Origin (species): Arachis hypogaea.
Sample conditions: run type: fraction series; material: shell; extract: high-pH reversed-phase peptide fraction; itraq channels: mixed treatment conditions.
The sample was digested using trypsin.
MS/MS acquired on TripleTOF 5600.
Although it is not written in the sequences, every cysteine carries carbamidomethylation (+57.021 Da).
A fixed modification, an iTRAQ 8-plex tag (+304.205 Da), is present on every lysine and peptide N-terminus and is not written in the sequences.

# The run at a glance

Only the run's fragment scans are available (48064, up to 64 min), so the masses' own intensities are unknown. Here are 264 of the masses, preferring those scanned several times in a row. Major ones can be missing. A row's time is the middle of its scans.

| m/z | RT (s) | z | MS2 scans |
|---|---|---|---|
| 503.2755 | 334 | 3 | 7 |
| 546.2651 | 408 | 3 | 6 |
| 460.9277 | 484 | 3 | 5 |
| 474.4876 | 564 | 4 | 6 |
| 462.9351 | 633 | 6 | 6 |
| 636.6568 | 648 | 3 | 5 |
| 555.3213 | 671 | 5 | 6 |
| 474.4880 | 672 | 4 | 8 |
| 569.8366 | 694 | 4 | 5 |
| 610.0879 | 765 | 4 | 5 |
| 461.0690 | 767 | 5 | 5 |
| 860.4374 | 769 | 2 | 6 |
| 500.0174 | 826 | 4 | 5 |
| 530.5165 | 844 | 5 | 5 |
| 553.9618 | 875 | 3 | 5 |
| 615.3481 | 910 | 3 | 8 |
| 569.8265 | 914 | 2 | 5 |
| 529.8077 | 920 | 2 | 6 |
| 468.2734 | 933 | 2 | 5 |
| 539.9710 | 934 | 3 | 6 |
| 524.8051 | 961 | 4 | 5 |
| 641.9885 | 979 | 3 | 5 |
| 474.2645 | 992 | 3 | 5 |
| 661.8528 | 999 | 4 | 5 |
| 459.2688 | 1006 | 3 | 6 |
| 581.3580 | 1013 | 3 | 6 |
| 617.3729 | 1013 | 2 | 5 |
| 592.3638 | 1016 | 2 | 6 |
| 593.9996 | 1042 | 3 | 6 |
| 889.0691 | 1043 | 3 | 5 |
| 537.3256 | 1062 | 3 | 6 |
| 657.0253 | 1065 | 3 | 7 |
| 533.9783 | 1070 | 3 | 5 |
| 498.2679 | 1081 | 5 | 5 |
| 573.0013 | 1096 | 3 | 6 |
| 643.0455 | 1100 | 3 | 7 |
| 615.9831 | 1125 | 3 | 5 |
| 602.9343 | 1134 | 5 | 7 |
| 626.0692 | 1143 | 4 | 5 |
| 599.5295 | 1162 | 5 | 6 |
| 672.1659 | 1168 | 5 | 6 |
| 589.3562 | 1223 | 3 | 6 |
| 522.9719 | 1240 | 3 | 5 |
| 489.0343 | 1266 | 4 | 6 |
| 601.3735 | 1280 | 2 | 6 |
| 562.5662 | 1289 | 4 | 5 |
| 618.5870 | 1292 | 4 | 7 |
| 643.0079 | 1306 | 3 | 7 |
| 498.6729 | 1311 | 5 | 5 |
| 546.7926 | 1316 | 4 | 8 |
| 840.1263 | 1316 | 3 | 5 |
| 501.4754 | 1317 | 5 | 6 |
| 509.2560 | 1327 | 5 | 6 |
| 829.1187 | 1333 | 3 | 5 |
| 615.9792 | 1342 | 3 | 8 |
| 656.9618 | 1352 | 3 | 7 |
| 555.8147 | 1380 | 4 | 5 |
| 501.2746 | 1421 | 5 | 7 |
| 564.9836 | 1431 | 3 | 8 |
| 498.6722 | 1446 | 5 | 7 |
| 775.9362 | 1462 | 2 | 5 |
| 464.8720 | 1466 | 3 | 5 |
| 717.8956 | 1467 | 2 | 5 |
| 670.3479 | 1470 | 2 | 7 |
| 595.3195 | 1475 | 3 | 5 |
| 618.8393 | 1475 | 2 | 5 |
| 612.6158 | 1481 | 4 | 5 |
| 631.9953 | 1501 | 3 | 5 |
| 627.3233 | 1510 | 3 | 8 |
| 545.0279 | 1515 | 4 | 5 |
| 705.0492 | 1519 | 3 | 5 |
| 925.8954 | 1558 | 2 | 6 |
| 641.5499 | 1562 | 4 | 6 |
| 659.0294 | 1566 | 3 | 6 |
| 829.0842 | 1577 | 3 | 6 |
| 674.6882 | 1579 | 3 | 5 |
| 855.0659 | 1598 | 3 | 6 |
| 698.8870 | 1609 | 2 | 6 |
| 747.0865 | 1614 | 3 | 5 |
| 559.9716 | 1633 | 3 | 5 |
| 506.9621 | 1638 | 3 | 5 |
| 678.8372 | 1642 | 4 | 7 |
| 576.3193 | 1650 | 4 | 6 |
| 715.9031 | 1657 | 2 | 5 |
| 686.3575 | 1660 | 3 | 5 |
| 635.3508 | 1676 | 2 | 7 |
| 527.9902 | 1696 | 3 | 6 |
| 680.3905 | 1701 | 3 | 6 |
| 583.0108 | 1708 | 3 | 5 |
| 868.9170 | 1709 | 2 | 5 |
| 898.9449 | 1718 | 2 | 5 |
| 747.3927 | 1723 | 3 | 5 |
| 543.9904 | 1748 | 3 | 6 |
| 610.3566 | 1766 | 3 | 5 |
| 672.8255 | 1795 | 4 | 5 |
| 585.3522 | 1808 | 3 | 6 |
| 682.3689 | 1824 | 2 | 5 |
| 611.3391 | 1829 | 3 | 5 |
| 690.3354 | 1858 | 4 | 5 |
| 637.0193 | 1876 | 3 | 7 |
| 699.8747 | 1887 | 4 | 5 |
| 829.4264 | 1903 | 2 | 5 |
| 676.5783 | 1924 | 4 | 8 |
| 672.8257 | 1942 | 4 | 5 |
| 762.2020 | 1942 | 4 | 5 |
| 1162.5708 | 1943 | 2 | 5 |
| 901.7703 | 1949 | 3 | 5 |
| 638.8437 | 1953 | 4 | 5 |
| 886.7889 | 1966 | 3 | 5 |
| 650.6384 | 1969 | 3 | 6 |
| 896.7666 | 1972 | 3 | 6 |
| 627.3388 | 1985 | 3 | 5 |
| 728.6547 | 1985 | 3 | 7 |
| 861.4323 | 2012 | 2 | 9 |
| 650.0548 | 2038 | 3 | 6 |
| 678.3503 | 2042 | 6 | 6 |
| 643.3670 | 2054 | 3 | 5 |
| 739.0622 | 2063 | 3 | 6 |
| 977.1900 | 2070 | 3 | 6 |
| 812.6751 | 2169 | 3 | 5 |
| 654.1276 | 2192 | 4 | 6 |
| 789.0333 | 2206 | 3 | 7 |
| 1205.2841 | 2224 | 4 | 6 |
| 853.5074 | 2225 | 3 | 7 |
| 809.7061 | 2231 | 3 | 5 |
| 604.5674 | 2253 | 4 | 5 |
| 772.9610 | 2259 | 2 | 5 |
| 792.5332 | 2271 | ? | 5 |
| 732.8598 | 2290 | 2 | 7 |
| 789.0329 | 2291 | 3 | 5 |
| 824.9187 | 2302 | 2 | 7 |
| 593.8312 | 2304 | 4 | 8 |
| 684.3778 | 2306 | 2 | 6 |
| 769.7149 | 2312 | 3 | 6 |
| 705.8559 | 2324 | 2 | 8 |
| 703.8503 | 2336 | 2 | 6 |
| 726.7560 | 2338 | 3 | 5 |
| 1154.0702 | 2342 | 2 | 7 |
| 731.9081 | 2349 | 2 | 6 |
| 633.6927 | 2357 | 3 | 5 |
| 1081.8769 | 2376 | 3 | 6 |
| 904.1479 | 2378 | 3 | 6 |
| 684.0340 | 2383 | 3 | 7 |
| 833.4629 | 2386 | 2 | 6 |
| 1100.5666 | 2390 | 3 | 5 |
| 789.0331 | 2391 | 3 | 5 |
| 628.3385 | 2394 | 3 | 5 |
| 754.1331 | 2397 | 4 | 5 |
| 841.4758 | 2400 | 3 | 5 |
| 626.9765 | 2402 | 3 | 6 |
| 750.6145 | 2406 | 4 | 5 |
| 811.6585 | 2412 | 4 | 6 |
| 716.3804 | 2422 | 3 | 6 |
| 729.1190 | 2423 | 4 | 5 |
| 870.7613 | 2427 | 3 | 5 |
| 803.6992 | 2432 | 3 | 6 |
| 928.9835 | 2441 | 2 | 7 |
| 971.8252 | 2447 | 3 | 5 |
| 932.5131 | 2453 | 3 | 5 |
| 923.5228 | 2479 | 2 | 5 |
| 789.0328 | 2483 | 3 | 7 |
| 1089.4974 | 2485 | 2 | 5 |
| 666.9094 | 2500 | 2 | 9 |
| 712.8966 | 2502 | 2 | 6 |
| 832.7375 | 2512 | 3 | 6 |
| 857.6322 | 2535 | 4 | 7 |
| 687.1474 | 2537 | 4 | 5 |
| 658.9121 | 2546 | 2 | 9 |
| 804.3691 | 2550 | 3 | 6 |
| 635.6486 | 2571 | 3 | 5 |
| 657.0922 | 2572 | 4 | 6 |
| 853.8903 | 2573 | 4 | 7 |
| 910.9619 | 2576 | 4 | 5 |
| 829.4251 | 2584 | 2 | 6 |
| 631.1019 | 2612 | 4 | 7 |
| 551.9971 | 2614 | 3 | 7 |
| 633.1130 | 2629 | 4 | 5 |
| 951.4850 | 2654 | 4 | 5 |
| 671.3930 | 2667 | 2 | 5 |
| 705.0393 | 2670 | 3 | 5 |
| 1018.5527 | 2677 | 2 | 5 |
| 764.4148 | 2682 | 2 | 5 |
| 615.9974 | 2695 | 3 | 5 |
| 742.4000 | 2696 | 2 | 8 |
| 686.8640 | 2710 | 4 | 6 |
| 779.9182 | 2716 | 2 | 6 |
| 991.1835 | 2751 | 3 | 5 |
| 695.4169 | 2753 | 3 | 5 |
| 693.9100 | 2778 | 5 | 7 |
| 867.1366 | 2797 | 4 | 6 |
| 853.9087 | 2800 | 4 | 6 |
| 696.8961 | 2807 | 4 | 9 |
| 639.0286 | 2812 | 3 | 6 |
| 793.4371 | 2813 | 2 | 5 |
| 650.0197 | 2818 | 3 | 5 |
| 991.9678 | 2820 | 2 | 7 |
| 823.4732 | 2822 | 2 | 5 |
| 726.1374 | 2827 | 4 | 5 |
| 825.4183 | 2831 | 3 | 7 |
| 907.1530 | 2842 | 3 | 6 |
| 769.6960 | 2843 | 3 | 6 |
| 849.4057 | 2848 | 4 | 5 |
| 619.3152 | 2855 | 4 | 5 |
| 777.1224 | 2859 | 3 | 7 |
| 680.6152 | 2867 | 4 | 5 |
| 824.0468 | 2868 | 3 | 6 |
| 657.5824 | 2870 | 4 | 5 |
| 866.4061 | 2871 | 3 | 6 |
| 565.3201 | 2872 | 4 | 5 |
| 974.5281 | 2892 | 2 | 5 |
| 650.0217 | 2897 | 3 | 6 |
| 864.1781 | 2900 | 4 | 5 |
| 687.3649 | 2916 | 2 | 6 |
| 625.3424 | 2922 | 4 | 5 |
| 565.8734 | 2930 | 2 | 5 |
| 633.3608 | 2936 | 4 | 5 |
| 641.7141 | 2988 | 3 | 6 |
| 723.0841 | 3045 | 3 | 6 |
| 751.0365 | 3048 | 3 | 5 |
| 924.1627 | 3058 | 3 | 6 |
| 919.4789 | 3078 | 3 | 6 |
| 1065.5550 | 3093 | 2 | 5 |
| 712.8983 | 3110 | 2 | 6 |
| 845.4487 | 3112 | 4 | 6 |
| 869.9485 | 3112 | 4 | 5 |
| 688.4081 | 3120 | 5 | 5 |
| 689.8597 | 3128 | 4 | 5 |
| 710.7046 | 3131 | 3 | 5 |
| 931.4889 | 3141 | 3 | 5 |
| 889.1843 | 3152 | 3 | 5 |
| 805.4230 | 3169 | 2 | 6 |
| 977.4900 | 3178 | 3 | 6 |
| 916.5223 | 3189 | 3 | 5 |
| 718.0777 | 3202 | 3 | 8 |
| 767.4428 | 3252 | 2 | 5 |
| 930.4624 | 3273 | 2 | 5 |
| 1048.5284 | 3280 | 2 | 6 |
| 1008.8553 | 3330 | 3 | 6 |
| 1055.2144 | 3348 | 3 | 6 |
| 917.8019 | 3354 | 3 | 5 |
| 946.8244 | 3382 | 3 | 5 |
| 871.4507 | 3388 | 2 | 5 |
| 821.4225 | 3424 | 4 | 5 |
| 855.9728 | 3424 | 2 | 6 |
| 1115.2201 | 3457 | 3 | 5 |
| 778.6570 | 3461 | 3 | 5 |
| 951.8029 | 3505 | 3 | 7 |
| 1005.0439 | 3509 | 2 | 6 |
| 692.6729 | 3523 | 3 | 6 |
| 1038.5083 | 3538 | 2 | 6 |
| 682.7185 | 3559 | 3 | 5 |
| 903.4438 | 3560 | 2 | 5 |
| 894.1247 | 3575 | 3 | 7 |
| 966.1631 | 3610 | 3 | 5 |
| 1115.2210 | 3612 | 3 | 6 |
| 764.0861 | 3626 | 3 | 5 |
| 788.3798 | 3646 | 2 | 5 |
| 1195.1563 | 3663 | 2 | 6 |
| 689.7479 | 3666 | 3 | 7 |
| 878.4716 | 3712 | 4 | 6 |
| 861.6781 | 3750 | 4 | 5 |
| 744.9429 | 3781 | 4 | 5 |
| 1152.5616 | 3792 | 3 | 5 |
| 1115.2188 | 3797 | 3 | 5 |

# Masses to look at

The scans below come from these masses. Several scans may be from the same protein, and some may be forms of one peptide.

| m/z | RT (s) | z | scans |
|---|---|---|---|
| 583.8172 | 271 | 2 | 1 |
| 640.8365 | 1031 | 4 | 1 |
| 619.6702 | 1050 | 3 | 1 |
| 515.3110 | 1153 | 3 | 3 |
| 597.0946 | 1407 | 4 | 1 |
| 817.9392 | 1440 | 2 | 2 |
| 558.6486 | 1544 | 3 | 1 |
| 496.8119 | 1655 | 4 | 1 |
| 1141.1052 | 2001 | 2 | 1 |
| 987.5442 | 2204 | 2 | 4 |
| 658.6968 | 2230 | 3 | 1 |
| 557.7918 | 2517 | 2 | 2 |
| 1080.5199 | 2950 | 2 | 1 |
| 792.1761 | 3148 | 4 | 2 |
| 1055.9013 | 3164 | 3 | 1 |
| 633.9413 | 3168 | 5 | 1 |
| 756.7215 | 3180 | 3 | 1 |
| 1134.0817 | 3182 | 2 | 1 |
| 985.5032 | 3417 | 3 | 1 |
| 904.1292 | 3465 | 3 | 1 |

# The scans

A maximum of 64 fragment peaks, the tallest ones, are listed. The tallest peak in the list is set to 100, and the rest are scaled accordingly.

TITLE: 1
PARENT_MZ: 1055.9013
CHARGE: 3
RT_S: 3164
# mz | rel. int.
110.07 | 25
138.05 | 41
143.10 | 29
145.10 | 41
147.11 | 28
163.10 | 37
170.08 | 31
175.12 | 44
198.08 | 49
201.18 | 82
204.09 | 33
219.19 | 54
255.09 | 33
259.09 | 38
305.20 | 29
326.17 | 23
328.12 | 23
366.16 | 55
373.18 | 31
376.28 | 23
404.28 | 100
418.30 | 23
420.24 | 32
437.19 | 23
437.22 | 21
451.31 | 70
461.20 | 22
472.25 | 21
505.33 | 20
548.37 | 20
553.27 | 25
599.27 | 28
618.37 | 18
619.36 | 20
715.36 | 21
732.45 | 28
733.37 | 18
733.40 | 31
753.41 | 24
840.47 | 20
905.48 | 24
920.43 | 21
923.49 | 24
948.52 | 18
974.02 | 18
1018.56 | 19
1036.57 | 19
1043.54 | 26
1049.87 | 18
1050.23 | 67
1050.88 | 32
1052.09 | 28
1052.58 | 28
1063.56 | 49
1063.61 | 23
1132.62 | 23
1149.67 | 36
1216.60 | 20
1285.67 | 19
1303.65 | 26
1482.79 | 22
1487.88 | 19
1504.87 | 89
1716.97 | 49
Call: VTNLSEDTREPDLLELFRPFGAVSR
Est. probability: 99%
Competing matches: none
Fragment matches: y1 (175.12); y7 (733.40); y9 (1036.57); y10 (1149.67); y13 (1504.87); y15 (1716.97); y16++ (923.49); y18++ (1052.09); b1 (404.28); b2 (505.33); b3 (619.36); b4 (732.45); b6 (948.52); b7 (1063.56); y5-NH3 (472.25); y9-H2O (1018.56); y10-NH3 (1132.62); y18-NH3++ (1043.54); b9-NH3 (1303.65); precursor-NH3+++ (1050.23); PDL internal (326.17); DTR internal (373.18)

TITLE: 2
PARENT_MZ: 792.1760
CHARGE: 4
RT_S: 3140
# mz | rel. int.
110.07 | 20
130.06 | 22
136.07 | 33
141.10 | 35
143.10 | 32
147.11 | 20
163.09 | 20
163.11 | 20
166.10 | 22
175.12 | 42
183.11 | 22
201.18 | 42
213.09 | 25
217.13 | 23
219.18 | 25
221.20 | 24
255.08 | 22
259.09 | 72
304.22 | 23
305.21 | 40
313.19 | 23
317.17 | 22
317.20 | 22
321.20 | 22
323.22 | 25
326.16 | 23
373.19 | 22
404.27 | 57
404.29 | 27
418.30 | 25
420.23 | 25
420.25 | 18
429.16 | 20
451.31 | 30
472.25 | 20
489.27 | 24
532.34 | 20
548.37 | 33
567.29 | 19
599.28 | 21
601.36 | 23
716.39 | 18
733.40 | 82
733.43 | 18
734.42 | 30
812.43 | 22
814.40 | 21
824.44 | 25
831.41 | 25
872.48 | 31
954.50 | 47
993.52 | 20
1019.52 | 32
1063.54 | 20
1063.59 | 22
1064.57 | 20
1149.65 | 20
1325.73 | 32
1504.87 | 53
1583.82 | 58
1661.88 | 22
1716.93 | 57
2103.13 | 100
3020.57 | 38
Same neutral mass as scan 1, in a different charge state and at about the same time. Recurring here: scan 1's b1, y1, y7, y10 and y13.
Call: VTNLSEDTREPDLLELFRPFGAVSR
Est. probability: 90%
Competing matches: none
Fragment matches: y1 (175.12); y5 (489.27); y7 (733.40); y10 (1149.65); y13 (1504.87); y15 (1716.93); y18 (2103.13); b1 (404.27); b12++ (831.41); y5-NH3 (472.25); y8-NH3 (872.48); b3-H2O (601.36)

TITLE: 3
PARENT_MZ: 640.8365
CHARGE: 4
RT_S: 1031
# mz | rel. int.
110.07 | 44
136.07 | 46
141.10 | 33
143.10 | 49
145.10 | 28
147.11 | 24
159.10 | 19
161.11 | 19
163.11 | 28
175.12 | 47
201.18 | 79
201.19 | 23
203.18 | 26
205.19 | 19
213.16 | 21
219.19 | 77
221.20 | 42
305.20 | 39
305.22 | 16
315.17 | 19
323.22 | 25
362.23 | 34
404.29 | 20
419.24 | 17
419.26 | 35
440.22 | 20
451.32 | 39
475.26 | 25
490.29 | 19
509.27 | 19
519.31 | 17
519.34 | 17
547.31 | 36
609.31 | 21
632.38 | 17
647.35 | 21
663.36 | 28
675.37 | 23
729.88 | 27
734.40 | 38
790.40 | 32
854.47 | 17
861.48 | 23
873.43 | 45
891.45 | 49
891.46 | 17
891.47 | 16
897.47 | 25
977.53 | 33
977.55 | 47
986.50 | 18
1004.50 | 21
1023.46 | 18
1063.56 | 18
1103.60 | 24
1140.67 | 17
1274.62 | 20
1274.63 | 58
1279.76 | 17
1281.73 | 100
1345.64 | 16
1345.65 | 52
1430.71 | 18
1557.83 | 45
Call: not identified

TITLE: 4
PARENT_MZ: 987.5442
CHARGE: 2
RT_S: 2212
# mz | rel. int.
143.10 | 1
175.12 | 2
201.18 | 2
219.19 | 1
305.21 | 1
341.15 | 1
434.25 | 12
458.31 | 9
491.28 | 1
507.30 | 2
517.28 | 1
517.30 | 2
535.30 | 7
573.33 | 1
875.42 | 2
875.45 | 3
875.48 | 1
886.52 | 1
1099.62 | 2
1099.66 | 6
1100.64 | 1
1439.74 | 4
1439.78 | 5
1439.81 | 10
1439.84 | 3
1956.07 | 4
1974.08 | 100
Call: ETPQDTIQALDVALR
Est. probability: 90%
Competing matches: none
Fragment matches: y1 (175.12); y4 (458.31); y5 (573.33); y10 (1099.66); y13 (1439.78); b1 (434.25); b2 (535.30); b5 (875.45); b2-H2O (517.30); a2 (507.30); precursor (1974.08); PQD internal (341.15); tag ion (305.21)

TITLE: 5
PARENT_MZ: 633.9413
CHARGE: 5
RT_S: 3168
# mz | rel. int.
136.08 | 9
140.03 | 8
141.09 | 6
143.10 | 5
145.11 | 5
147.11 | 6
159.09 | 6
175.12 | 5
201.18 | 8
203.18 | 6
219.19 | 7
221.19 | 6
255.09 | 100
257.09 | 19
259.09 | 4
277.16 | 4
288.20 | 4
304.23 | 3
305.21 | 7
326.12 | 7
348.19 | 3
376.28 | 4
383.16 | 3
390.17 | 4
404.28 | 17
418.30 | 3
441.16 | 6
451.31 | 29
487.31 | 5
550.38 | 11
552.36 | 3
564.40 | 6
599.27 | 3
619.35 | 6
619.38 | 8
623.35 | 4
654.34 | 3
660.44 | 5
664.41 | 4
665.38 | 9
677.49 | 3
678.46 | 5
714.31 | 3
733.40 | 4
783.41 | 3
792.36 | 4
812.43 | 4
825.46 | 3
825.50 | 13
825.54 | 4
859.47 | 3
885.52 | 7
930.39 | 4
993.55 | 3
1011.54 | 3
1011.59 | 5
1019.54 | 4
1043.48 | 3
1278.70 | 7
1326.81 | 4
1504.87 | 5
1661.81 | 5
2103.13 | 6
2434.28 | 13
Same neutral mass as scan 2, at another charge and at about the same time. The peaks in common include scan 2's b1, y1, y7, y13 and y18.
Call: VTNLSEDTREPDLLELFRPFGAVSR
Est. probability: 90%
Competing matches: none
Fragment matches: y1 (175.12); y7 (733.40); y11 (1278.70); y13 (1504.87); y18 (2103.13); y21 (2434.28); b1 (404.28); b3 (619.38); b12 (1661.81); y9-NH3 (1019.54); b2-H2O (487.31); a1 (376.28); tag ion (305.21)

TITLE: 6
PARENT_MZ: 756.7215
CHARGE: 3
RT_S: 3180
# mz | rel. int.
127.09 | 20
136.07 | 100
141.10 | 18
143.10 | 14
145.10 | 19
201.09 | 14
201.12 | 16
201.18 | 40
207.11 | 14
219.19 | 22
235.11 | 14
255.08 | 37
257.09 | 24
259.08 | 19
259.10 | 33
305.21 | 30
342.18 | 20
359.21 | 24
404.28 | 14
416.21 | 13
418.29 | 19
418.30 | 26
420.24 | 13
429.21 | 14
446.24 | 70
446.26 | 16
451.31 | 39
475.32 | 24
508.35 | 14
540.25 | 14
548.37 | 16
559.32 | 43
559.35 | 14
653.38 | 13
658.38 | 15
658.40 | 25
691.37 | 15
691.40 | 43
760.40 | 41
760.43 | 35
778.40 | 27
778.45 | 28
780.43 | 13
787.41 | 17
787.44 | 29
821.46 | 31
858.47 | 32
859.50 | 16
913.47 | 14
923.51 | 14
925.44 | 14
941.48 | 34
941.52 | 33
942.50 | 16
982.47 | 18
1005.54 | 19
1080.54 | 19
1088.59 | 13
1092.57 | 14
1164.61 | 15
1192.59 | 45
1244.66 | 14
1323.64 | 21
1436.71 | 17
Call: LGTDSYFSSFAEVLSPSR picked at isotope +1
Est. probability: 99%
Competing matches: none
Fragment matches: y3 (359.21); y4 (446.24); y5 (559.32); y6 (658.40); y7 (787.44); y8 (858.47); y9 (1005.54); y10 (1092.57); y17++ (925.44); b1 (418.30); b2 (475.32); b4 (691.40); b6 (941.48); y3-NH3 (342.18); y4-NH3 (429.21); b5-H2O (760.43); a3 (548.37); Y immonium (136.07)

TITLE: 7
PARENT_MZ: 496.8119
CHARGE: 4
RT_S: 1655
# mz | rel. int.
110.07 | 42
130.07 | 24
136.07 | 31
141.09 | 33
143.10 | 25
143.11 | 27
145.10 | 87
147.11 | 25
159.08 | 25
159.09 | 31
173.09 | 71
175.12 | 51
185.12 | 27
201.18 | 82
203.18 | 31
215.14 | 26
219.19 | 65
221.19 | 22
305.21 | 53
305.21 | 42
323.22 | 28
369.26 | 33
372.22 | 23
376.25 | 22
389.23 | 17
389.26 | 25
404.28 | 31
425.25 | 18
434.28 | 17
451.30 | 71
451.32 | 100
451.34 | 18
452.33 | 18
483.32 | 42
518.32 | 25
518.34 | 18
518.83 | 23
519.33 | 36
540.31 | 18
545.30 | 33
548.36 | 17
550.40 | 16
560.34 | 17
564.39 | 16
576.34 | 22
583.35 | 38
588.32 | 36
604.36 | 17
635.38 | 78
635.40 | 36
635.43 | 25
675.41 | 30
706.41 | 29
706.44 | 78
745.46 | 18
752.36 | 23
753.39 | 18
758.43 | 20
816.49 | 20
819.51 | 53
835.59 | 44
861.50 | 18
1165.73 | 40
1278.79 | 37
Call: KVEAELAALK
Est. probability: 60%
Competing matches: none
Fragment matches: y1 (451.32); y3 (635.43); b1++ (369.26); b3++ (483.32); b4++ (518.83); b5++ (583.35); b6 (1278.79); b7++ (675.41); tag ion (305.21)

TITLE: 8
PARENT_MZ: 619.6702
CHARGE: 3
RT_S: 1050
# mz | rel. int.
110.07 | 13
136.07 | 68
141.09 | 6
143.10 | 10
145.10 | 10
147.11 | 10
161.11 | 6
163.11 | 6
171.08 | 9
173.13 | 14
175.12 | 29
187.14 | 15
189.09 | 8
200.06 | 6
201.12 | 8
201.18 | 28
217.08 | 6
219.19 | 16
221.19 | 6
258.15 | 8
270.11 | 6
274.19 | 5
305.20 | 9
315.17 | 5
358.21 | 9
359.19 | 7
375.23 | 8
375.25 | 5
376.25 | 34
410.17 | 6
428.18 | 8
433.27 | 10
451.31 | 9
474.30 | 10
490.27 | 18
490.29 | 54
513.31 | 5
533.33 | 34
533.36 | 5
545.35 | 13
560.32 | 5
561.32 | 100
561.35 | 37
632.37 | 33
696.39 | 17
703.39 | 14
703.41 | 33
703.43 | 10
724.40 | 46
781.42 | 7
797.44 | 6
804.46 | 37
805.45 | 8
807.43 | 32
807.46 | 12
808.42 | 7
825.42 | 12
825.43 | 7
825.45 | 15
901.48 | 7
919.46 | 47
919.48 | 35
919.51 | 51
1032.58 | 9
Call: AGGAYTLN[Deamidated]TASAVTVR
Est. probability: 99%
Competing matches: none
Fragment matches: y1 (175.12); y2 (274.19); y3 (375.23); y4 (474.30); y5 (545.35); y6 (632.37); y7 (703.41); y8 (804.46); y9 (919.48); y10 (1032.58); b1 (376.25); b2 (433.27); b3 (490.29); b4 (561.32); b5 (724.40); b6 (825.45); y3-NH3 (358.21); y9-H2O (901.48); b6-H2O (807.43); a5 (696.39); a6 (797.44); N[Deamidated]T-CO internal (189.09); N[Deamidated]T internal (217.08); SAVT internal (359.19); Y immonium (136.07)

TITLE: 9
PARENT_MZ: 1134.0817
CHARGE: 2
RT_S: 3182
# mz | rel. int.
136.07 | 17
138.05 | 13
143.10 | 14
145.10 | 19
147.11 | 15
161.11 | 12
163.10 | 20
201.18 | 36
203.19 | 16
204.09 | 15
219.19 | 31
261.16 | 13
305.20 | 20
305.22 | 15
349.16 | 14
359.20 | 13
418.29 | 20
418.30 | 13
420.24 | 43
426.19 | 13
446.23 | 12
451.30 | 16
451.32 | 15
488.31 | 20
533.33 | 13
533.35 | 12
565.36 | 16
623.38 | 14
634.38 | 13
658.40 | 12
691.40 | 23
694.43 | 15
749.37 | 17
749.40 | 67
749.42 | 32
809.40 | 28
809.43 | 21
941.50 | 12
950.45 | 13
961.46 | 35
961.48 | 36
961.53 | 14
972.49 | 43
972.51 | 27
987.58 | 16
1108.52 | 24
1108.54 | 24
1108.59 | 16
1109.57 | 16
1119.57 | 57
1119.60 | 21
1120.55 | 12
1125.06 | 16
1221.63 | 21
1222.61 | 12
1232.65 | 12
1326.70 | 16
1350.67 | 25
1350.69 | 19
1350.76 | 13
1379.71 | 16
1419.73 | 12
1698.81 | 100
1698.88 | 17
Call: LGTDSYFSSFAEVLSPSR
Est. probability: 90%
Competing matches: none
Fragment matches: y6 (658.40); y12 (1326.70); b1 (418.30); b4 (691.40); b6 (941.50); tag ion (305.22)

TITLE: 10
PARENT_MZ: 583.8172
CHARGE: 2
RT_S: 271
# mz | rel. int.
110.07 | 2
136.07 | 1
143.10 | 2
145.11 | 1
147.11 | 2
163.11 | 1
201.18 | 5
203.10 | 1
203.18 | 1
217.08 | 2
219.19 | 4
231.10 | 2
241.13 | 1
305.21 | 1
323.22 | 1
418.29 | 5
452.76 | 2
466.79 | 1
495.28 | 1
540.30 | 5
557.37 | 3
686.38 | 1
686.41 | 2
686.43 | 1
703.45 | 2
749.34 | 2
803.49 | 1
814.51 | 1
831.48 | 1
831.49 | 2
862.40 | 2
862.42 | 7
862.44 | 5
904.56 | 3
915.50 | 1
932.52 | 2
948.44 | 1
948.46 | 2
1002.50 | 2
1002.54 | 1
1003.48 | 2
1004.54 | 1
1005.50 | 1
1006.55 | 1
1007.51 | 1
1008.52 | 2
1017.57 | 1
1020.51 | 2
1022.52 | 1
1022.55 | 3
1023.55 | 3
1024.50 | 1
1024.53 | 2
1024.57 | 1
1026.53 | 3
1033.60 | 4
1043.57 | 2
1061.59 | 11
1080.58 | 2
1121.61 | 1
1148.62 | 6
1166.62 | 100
Call: LREQTES
Est. probability: 90%
Competing matches: none
Fragment matches: y6 (749.34); b1 (418.29); b4 (831.49); b6 (1061.59); y2-H2O (217.08); b2-NH3 (557.37); b3-NH3 (686.41); b6-H2O (1043.57); precursor (1166.62); tag ion (305.21)

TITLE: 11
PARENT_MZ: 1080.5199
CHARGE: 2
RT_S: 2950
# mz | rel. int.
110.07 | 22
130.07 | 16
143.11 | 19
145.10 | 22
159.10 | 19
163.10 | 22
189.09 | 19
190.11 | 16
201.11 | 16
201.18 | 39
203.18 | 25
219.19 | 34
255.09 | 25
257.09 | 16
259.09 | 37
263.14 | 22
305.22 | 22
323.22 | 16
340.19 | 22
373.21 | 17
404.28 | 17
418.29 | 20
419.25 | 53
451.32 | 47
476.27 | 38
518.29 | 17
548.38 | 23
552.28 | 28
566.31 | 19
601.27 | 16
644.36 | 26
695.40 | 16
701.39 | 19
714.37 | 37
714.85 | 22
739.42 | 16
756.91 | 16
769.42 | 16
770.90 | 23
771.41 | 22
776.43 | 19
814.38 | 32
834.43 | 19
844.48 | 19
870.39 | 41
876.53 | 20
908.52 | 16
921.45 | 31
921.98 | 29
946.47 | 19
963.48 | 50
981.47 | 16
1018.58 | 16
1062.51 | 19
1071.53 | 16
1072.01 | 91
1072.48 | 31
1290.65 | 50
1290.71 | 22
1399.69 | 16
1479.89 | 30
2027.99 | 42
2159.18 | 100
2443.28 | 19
Call: NGPAGFDVIDHLWDGEN
Est. probability: 99%
Competing matches: none
Fragment matches: y7 (870.39); b1 (419.25); b2 (476.27); b4 (644.36); b5 (701.39); b7 (963.48); b10 (1290.65); b11++ (714.37); b12++ (770.90); b14++ (921.45); b16 (2027.99); b7-NH3 (946.47); precursor-H2O++ (1071.53); precursor-NH3++ (1072.01); H immonium (110.07)

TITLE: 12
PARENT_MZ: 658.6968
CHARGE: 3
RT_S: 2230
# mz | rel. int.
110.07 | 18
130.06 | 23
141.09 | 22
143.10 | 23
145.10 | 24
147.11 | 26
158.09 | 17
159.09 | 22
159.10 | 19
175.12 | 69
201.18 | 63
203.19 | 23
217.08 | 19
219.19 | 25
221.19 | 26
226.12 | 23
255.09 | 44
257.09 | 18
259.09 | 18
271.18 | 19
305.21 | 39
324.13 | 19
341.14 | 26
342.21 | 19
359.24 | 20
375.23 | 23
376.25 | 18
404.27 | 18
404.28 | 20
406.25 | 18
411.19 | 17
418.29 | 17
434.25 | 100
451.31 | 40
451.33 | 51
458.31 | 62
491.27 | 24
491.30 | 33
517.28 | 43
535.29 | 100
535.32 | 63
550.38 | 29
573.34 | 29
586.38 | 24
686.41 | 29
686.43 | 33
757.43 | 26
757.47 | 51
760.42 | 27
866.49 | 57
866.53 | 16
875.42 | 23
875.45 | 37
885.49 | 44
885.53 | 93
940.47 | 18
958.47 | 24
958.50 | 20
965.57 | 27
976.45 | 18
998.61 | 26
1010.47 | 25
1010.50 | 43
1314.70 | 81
The same neutral mass as scan 4, in a different charge state and at about the same time. Recurring here: scan 4's b1, b2, b5, y1, y4 and y5.
Call: ETPQDTIQALDVALR
Est. probability: 99%
Competing matches: none
Fragment matches: y1 (175.12); y3 (359.24); y4 (458.31); y5 (573.34); y6 (686.43); y7 (757.47); y8 (885.53); y9 (998.61); b1 (434.25); b2 (535.29); b4 (760.42); b5 (875.45); y1-NH3 (158.09); y2-NH3 (271.18); y3-NH3 (342.21); b2-H2O (517.28); b6-H2O (958.47); a1 (406.25); tag ion (305.21)

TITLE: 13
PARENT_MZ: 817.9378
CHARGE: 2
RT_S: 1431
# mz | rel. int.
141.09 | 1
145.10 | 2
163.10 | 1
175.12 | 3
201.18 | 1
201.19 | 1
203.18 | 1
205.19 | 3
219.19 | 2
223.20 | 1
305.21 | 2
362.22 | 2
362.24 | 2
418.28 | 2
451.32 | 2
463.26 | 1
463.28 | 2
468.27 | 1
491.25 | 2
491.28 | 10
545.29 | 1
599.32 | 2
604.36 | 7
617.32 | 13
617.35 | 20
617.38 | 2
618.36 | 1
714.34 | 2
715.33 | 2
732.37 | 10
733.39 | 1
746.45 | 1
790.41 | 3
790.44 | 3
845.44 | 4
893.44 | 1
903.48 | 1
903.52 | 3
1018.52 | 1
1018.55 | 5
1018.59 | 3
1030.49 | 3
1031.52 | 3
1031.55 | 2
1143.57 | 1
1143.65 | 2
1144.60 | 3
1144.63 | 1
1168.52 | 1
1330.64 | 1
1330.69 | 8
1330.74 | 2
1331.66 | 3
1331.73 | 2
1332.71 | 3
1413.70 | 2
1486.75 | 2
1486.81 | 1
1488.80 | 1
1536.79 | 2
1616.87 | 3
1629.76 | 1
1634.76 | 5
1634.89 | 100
Call: GQ[Deamidated]IWIN[Deamidated]GQSIGR
Est. probability: 50%
Competing matches: GQ[Deamidated]IWIN[Deamidated]GQSLGR 50%
Fragment matches for the first candidate: y1 (175.12); y6 (617.35); y7 (732.37); y8 (845.44); y9 (1031.52); y10 (1144.60); b1 (362.24); b2 (491.28); b3 (604.36); b4 (790.44); b5 (903.52); b6 (1018.55); y6-H2O (599.32); y7-H2O (714.34); y7-NH3 (715.33); a2 (463.28); precursor (1634.89)

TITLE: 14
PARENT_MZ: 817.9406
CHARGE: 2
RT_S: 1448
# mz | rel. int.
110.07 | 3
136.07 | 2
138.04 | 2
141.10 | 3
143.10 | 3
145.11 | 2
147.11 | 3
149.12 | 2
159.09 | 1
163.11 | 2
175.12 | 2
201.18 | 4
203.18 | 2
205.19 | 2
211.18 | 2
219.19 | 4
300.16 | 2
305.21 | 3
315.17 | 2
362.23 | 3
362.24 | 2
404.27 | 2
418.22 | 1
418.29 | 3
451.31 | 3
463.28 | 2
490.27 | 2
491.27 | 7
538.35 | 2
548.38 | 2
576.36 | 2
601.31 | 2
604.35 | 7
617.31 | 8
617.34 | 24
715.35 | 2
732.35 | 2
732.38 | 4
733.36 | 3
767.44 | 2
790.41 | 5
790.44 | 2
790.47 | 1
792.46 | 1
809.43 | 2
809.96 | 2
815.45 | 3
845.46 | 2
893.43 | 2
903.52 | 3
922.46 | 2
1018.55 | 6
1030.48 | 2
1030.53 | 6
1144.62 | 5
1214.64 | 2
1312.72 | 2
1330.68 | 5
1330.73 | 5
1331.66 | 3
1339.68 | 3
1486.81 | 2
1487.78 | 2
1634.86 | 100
Call: GQ[Deamidated]IWIN[Deamidated]GQSIGR
Est. probability: 50%
Competing matches: GQ[Deamidated]IWIN[Deamidated]GQSLGR 50%
Fragment matches for the first candidate: y1 (175.12); y6 (617.34); y7 (732.38); y8 (845.46); y10 (1144.62); b1 (362.23); b2 (491.27); b3 (604.35); b4 (790.44); b5 (903.52); b6 (1018.55); a2 (463.28); a3 (576.36); precursor-NH3++ (809.43); W immonium (159.09)

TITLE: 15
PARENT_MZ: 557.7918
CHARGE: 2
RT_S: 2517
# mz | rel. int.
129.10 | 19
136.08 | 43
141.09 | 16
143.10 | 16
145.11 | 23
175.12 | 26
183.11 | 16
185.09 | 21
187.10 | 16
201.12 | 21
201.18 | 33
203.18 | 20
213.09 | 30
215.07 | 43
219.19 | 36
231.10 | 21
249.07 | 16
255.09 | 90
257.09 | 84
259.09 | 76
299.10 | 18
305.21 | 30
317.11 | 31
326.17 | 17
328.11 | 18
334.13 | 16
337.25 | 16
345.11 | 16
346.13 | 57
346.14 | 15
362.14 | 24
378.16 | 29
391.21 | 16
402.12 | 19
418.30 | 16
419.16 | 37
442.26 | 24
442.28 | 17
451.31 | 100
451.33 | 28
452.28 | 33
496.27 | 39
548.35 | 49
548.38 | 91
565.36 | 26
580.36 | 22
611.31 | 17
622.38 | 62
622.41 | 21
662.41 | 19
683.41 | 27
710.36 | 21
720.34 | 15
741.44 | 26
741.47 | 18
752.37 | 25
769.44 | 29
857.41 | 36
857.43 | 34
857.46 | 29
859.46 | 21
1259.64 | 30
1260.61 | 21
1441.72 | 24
Call: FLGFPDD
Est. probability: 70%
Competing matches: none
Fragment matches: y2 (249.07); y3 (346.13); b1 (452.28); b2 (565.36); b3 (622.38); b4 (769.44); y3-H2O (328.11)

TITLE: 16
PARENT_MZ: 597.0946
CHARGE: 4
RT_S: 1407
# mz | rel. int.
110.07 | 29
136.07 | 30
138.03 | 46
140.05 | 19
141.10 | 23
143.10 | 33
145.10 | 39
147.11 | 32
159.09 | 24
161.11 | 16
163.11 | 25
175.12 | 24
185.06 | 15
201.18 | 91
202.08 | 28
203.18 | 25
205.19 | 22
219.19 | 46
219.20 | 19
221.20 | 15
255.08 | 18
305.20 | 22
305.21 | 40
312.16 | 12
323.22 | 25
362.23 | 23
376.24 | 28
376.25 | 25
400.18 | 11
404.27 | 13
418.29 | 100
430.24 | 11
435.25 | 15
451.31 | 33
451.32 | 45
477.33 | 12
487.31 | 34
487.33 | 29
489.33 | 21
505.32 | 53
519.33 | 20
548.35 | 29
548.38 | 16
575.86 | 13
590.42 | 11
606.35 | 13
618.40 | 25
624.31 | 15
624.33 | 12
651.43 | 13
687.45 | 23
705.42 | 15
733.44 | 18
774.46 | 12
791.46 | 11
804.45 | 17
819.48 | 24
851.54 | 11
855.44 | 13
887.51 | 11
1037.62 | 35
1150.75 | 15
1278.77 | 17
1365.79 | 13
Call: LSLSNSNSQISVFRPK
Est. probability: 99%
Competing matches: none
Fragment matches: y1 (451.32); y2 (548.38); y4 (851.54); y6 (1037.62); y6++ (519.33); y7++ (575.86); y8 (1278.77); y9 (1365.79); b1 (418.29); b2 (505.32); b3 (618.40); b4 (705.42); b5 (819.48); b2-H2O (487.33); b4-H2O (687.45); a2 (477.33); a3 (590.42); tag ion (305.21)

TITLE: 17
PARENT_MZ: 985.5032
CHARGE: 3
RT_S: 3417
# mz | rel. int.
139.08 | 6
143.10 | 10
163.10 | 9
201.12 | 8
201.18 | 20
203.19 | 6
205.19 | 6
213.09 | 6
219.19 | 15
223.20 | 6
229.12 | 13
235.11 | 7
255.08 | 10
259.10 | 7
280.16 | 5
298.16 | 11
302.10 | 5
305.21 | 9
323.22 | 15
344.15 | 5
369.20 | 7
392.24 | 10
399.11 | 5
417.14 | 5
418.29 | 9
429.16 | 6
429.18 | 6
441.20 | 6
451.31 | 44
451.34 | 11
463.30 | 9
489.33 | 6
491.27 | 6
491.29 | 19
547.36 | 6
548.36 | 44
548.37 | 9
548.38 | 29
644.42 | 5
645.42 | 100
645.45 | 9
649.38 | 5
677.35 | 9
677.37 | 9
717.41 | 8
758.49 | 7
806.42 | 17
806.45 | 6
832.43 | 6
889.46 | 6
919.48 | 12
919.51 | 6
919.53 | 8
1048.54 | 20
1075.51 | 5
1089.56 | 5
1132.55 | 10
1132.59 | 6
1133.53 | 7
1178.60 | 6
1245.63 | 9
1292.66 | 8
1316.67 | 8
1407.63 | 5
Call: WWELEEDDGEDLDFLLPPK
Est. probability: 99%
Competing matches: none
Fragment matches: y1 (451.31); y2 (548.37); y3 (645.42); y3++ (323.22); y13++ (889.46); b1 (491.29); b2 (677.37); b3 (806.42); b4 (919.51); b5 (1048.54); b8 (1407.63); a1 (463.30); a2 (649.38); DLD internal (344.15); tag ion (305.21)

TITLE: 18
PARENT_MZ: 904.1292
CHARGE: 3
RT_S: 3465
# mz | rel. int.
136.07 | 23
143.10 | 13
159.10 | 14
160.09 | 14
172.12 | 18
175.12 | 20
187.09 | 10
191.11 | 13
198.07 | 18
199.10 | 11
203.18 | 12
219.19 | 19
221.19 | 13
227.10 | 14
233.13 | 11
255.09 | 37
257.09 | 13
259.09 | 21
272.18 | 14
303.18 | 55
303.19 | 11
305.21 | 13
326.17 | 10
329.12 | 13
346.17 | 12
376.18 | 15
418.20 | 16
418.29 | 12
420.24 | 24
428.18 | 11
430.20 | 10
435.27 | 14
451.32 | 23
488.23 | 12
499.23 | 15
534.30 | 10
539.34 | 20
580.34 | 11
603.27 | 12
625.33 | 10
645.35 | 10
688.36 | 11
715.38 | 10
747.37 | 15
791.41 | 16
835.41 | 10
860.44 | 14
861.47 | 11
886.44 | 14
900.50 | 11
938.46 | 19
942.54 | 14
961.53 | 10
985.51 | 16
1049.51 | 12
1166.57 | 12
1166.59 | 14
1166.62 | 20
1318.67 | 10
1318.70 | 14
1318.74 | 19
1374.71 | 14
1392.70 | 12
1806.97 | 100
Call: DLEEFLDPEPTFLLSELN[Deamidated]QR
Est. probability: 98%
Competing matches: none
Fragment matches: y1 (175.12); y2 (303.18); y3 (418.20); y6 (747.37); y7 (860.44); y11 (1318.70); b1 (420.24); b4 (791.41); b5 (938.46); b7 (1166.59); b9 (1392.70); y12-H2O++ (715.38); PTF internal (346.17)

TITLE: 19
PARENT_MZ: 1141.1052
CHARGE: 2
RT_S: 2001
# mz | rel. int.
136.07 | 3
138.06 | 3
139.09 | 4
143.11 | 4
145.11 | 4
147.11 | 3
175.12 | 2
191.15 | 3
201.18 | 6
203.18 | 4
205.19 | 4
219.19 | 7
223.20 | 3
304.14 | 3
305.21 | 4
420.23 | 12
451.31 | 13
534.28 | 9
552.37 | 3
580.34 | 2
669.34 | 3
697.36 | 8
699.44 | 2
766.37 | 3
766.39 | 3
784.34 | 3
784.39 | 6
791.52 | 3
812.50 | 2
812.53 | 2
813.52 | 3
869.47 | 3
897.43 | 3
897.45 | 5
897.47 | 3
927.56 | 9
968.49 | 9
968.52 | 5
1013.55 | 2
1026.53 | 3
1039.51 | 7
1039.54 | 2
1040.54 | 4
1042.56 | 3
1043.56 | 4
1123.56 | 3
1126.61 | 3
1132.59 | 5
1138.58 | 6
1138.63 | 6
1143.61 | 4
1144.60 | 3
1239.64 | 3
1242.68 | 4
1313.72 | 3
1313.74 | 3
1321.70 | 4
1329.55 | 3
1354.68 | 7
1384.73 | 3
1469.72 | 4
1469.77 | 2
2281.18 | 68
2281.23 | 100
Call: DNYSLAAVTN[Deamidated]DIFTK
Est. probability: 99%
Competing matches: none
Fragment matches: y2 (552.37); y3 (699.44); y4 (812.53); y5 (927.56); y6 (1042.56); y7 (1143.61); y8 (1242.68); y9 (1313.72); b1 (420.23); b2 (534.28); b3 (697.36); b4 (784.39); b5 (897.45); b6 (968.49); b7 (1039.54); b9 (1239.64); b10 (1354.68); b11 (1469.72); y7-NH3 (1126.61); b4-H2O (766.37); a3 (669.34); a5 (869.47); precursor-NH3++ (1132.59); Y immonium (136.07)

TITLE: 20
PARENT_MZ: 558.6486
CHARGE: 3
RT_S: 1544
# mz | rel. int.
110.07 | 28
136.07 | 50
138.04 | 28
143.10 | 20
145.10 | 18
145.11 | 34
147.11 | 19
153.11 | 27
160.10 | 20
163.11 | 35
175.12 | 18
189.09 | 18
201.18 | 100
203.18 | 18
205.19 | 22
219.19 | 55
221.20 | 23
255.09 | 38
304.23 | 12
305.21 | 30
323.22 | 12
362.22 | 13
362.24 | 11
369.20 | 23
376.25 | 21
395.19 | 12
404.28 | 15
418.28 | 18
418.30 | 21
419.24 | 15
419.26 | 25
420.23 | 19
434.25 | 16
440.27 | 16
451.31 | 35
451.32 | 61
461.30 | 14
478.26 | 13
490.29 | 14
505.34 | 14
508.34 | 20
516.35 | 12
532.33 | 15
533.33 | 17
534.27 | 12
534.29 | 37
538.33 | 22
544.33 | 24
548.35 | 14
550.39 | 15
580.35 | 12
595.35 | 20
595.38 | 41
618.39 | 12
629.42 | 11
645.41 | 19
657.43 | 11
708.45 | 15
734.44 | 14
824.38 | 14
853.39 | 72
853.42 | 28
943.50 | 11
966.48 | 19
Call: NDFGDLLGSK
Est. probability: 75%
Competing matches: none
Fragment matches: y1 (451.32); y3 (595.38); y4 (708.45); b1 (419.26); b2 (534.29); b5 (853.39); b6 (966.48); tag ion (305.21)

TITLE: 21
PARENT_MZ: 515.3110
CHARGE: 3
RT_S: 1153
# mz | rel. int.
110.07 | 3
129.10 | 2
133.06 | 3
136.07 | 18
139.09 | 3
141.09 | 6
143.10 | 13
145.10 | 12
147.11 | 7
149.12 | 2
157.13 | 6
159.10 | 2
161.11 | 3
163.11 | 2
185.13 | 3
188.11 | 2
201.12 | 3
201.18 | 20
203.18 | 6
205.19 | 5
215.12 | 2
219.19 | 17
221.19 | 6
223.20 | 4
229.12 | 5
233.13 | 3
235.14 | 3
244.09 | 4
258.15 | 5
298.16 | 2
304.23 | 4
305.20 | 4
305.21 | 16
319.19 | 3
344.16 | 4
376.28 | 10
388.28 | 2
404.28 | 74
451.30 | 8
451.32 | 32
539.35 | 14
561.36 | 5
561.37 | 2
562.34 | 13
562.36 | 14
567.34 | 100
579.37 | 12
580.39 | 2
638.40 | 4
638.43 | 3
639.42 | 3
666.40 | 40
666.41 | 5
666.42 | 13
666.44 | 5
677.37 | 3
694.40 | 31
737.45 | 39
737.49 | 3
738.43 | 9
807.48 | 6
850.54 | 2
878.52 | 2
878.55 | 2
Call: VYVAIDQK
Est. probability: 99%
Competing matches: none
Fragment matches: y1 (451.32); y2 (579.37); y3 (694.40); y4 (807.48); y5 (878.52); b1 (404.28); b2 (567.34); b3 (666.41); b4 (737.45); b5 (850.54); y2-H2O (561.36); y2-NH3 (562.36); y3-NH3 (677.37); a1 (376.28); a2 (539.35); a3 (638.43); AI-CO internal (157.13); AI internal (185.13); ID-CO internal (201.12); ID internal (229.12); DQ internal (244.09); Y immonium (136.07); tag ion (305.21)

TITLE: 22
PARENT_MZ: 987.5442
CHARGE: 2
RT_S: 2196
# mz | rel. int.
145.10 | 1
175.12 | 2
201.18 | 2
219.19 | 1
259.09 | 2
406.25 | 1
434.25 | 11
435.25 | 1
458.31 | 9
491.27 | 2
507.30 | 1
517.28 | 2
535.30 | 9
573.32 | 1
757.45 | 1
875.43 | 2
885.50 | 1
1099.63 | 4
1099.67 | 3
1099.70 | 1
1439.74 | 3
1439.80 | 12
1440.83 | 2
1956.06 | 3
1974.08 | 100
Same precursor as scan 4 and at about the same time. Recurring here: scan 4's b1, b2, b5, y1, y4, y5 and y13.
Call: ETPQDTIQALDVALR
Est. probability: 99%
Competing matches: none
Fragment matches: y1 (175.12); y4 (458.31); y5 (573.32); y7 (757.45); y8 (885.50); y10 (1099.63); y13 (1439.80); b1 (434.25); b2 (535.30); b5 (875.43); b2-H2O (517.28); a1 (406.25); a2 (507.30)

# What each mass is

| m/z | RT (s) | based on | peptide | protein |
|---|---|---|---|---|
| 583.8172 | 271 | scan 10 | LREQTES | 60S ribosomal protein L37a (A0A444XEA3) |
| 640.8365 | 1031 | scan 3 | not assigned | - |
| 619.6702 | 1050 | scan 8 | AGGAYTLN[Deamidated]TASAVTVR | 60S ribosomal protein L37a (A0A444XEA3) |
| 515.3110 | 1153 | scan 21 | VYVAIDQK | Eukaryotic translation initiation factor 3 subunit G (A0A445DPD6) |
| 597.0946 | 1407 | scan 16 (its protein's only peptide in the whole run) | LSLSNSNSQISVFRPK | Expp1 protein (A0A445E7Q2) (rests on one peptide) |
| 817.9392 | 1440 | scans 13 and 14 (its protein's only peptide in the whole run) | GQ[Deamidated]IWIN[Deamidated]GQSIGR (I or L uncertain) | Beta-galactosidase (A0A445EX57) (rests on one peptide) |
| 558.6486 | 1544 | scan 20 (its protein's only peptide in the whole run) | NDFGDLLGSK (uncertain) | CG-1 domain-containing protein (A0A445BAK6), if the peptide is right (rests on one peptide) |
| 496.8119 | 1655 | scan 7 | KVEAELAALK (uncertain) | Rhodanese domain-containing protein (A0A445EJR8), if the peptide is right |
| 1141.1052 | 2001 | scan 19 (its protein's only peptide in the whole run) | DNYSLAAVTN[Deamidated]DIFTK | Urease accessory protein G (A0A444ZT13) (rests on one peptide) |
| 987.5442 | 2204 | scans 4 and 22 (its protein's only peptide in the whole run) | ETPQDTIQALDVALR | Protein argonaute (A0A445AA76) (rests on one peptide) |
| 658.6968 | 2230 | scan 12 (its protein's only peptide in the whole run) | ETPQDTIQALDVALR | Protein argonaute (A0A445AA76) (rests on one peptide) |
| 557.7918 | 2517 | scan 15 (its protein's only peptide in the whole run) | FLGFPDD (uncertain) | Glycosyl transferase family 28 C-terminal domain-containing protein (A0A444WNQ9), if the peptide is right (rests on one peptide) |
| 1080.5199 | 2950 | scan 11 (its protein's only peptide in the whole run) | NGPAGFDVIDHLWDGEN | NADP-dependent oxidoreductase domain-containing protein (A0A444YFT9) (rests on one peptide) |
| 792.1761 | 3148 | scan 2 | VTNLSEDTREPDLLELFRPFGAVSR | Eukaryotic translation initiation factor 3 subunit G (A0A445DPD6) |
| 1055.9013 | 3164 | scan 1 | VTNLSEDTREPDLLELFRPFGAVSR | Eukaryotic translation initiation factor 3 subunit G (A0A445DPD6) |
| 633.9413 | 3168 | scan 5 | VTNLSEDTREPDLLELFRPFGAVSR | Eukaryotic translation initiation factor 3 subunit G (A0A445DPD6) |
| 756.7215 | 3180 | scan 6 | LGTDSYFSSFAEVLSPSR picked at isotope +1 | Rhodanese domain-containing protein (A0A445EJR8) |
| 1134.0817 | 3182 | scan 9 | LGTDSYFSSFAEVLSPSR | Rhodanese domain-containing protein (A0A445EJR8) |
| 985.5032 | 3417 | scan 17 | WWELEEDDGEDLDFLLPPK | Eukaryotic translation initiation factor 3 subunit G (A0A445DPD6) |
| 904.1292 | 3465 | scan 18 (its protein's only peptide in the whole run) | DLEEFLDPEPTFLLSELN[Deamidated]QR | GPN-loop GTPase 3 (A0A444Z1K4) (rests on one peptide) |

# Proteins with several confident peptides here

- Scans 1, 2, 5, 17 and 21: 3 peptides of Eukaryotic translation initiation factor 3 subunit G (Ahy_A03g011034, A0A445DPD6). These scans cover residues 20-38 and 221-253 of its 298 residues.
- Scans 8 and 10: 2 peptides of 60S ribosomal protein L37a (Ahy_B09g095323, A0A444XEA3). These scans cover residues 267-282 and 288-294 of its 294 residues.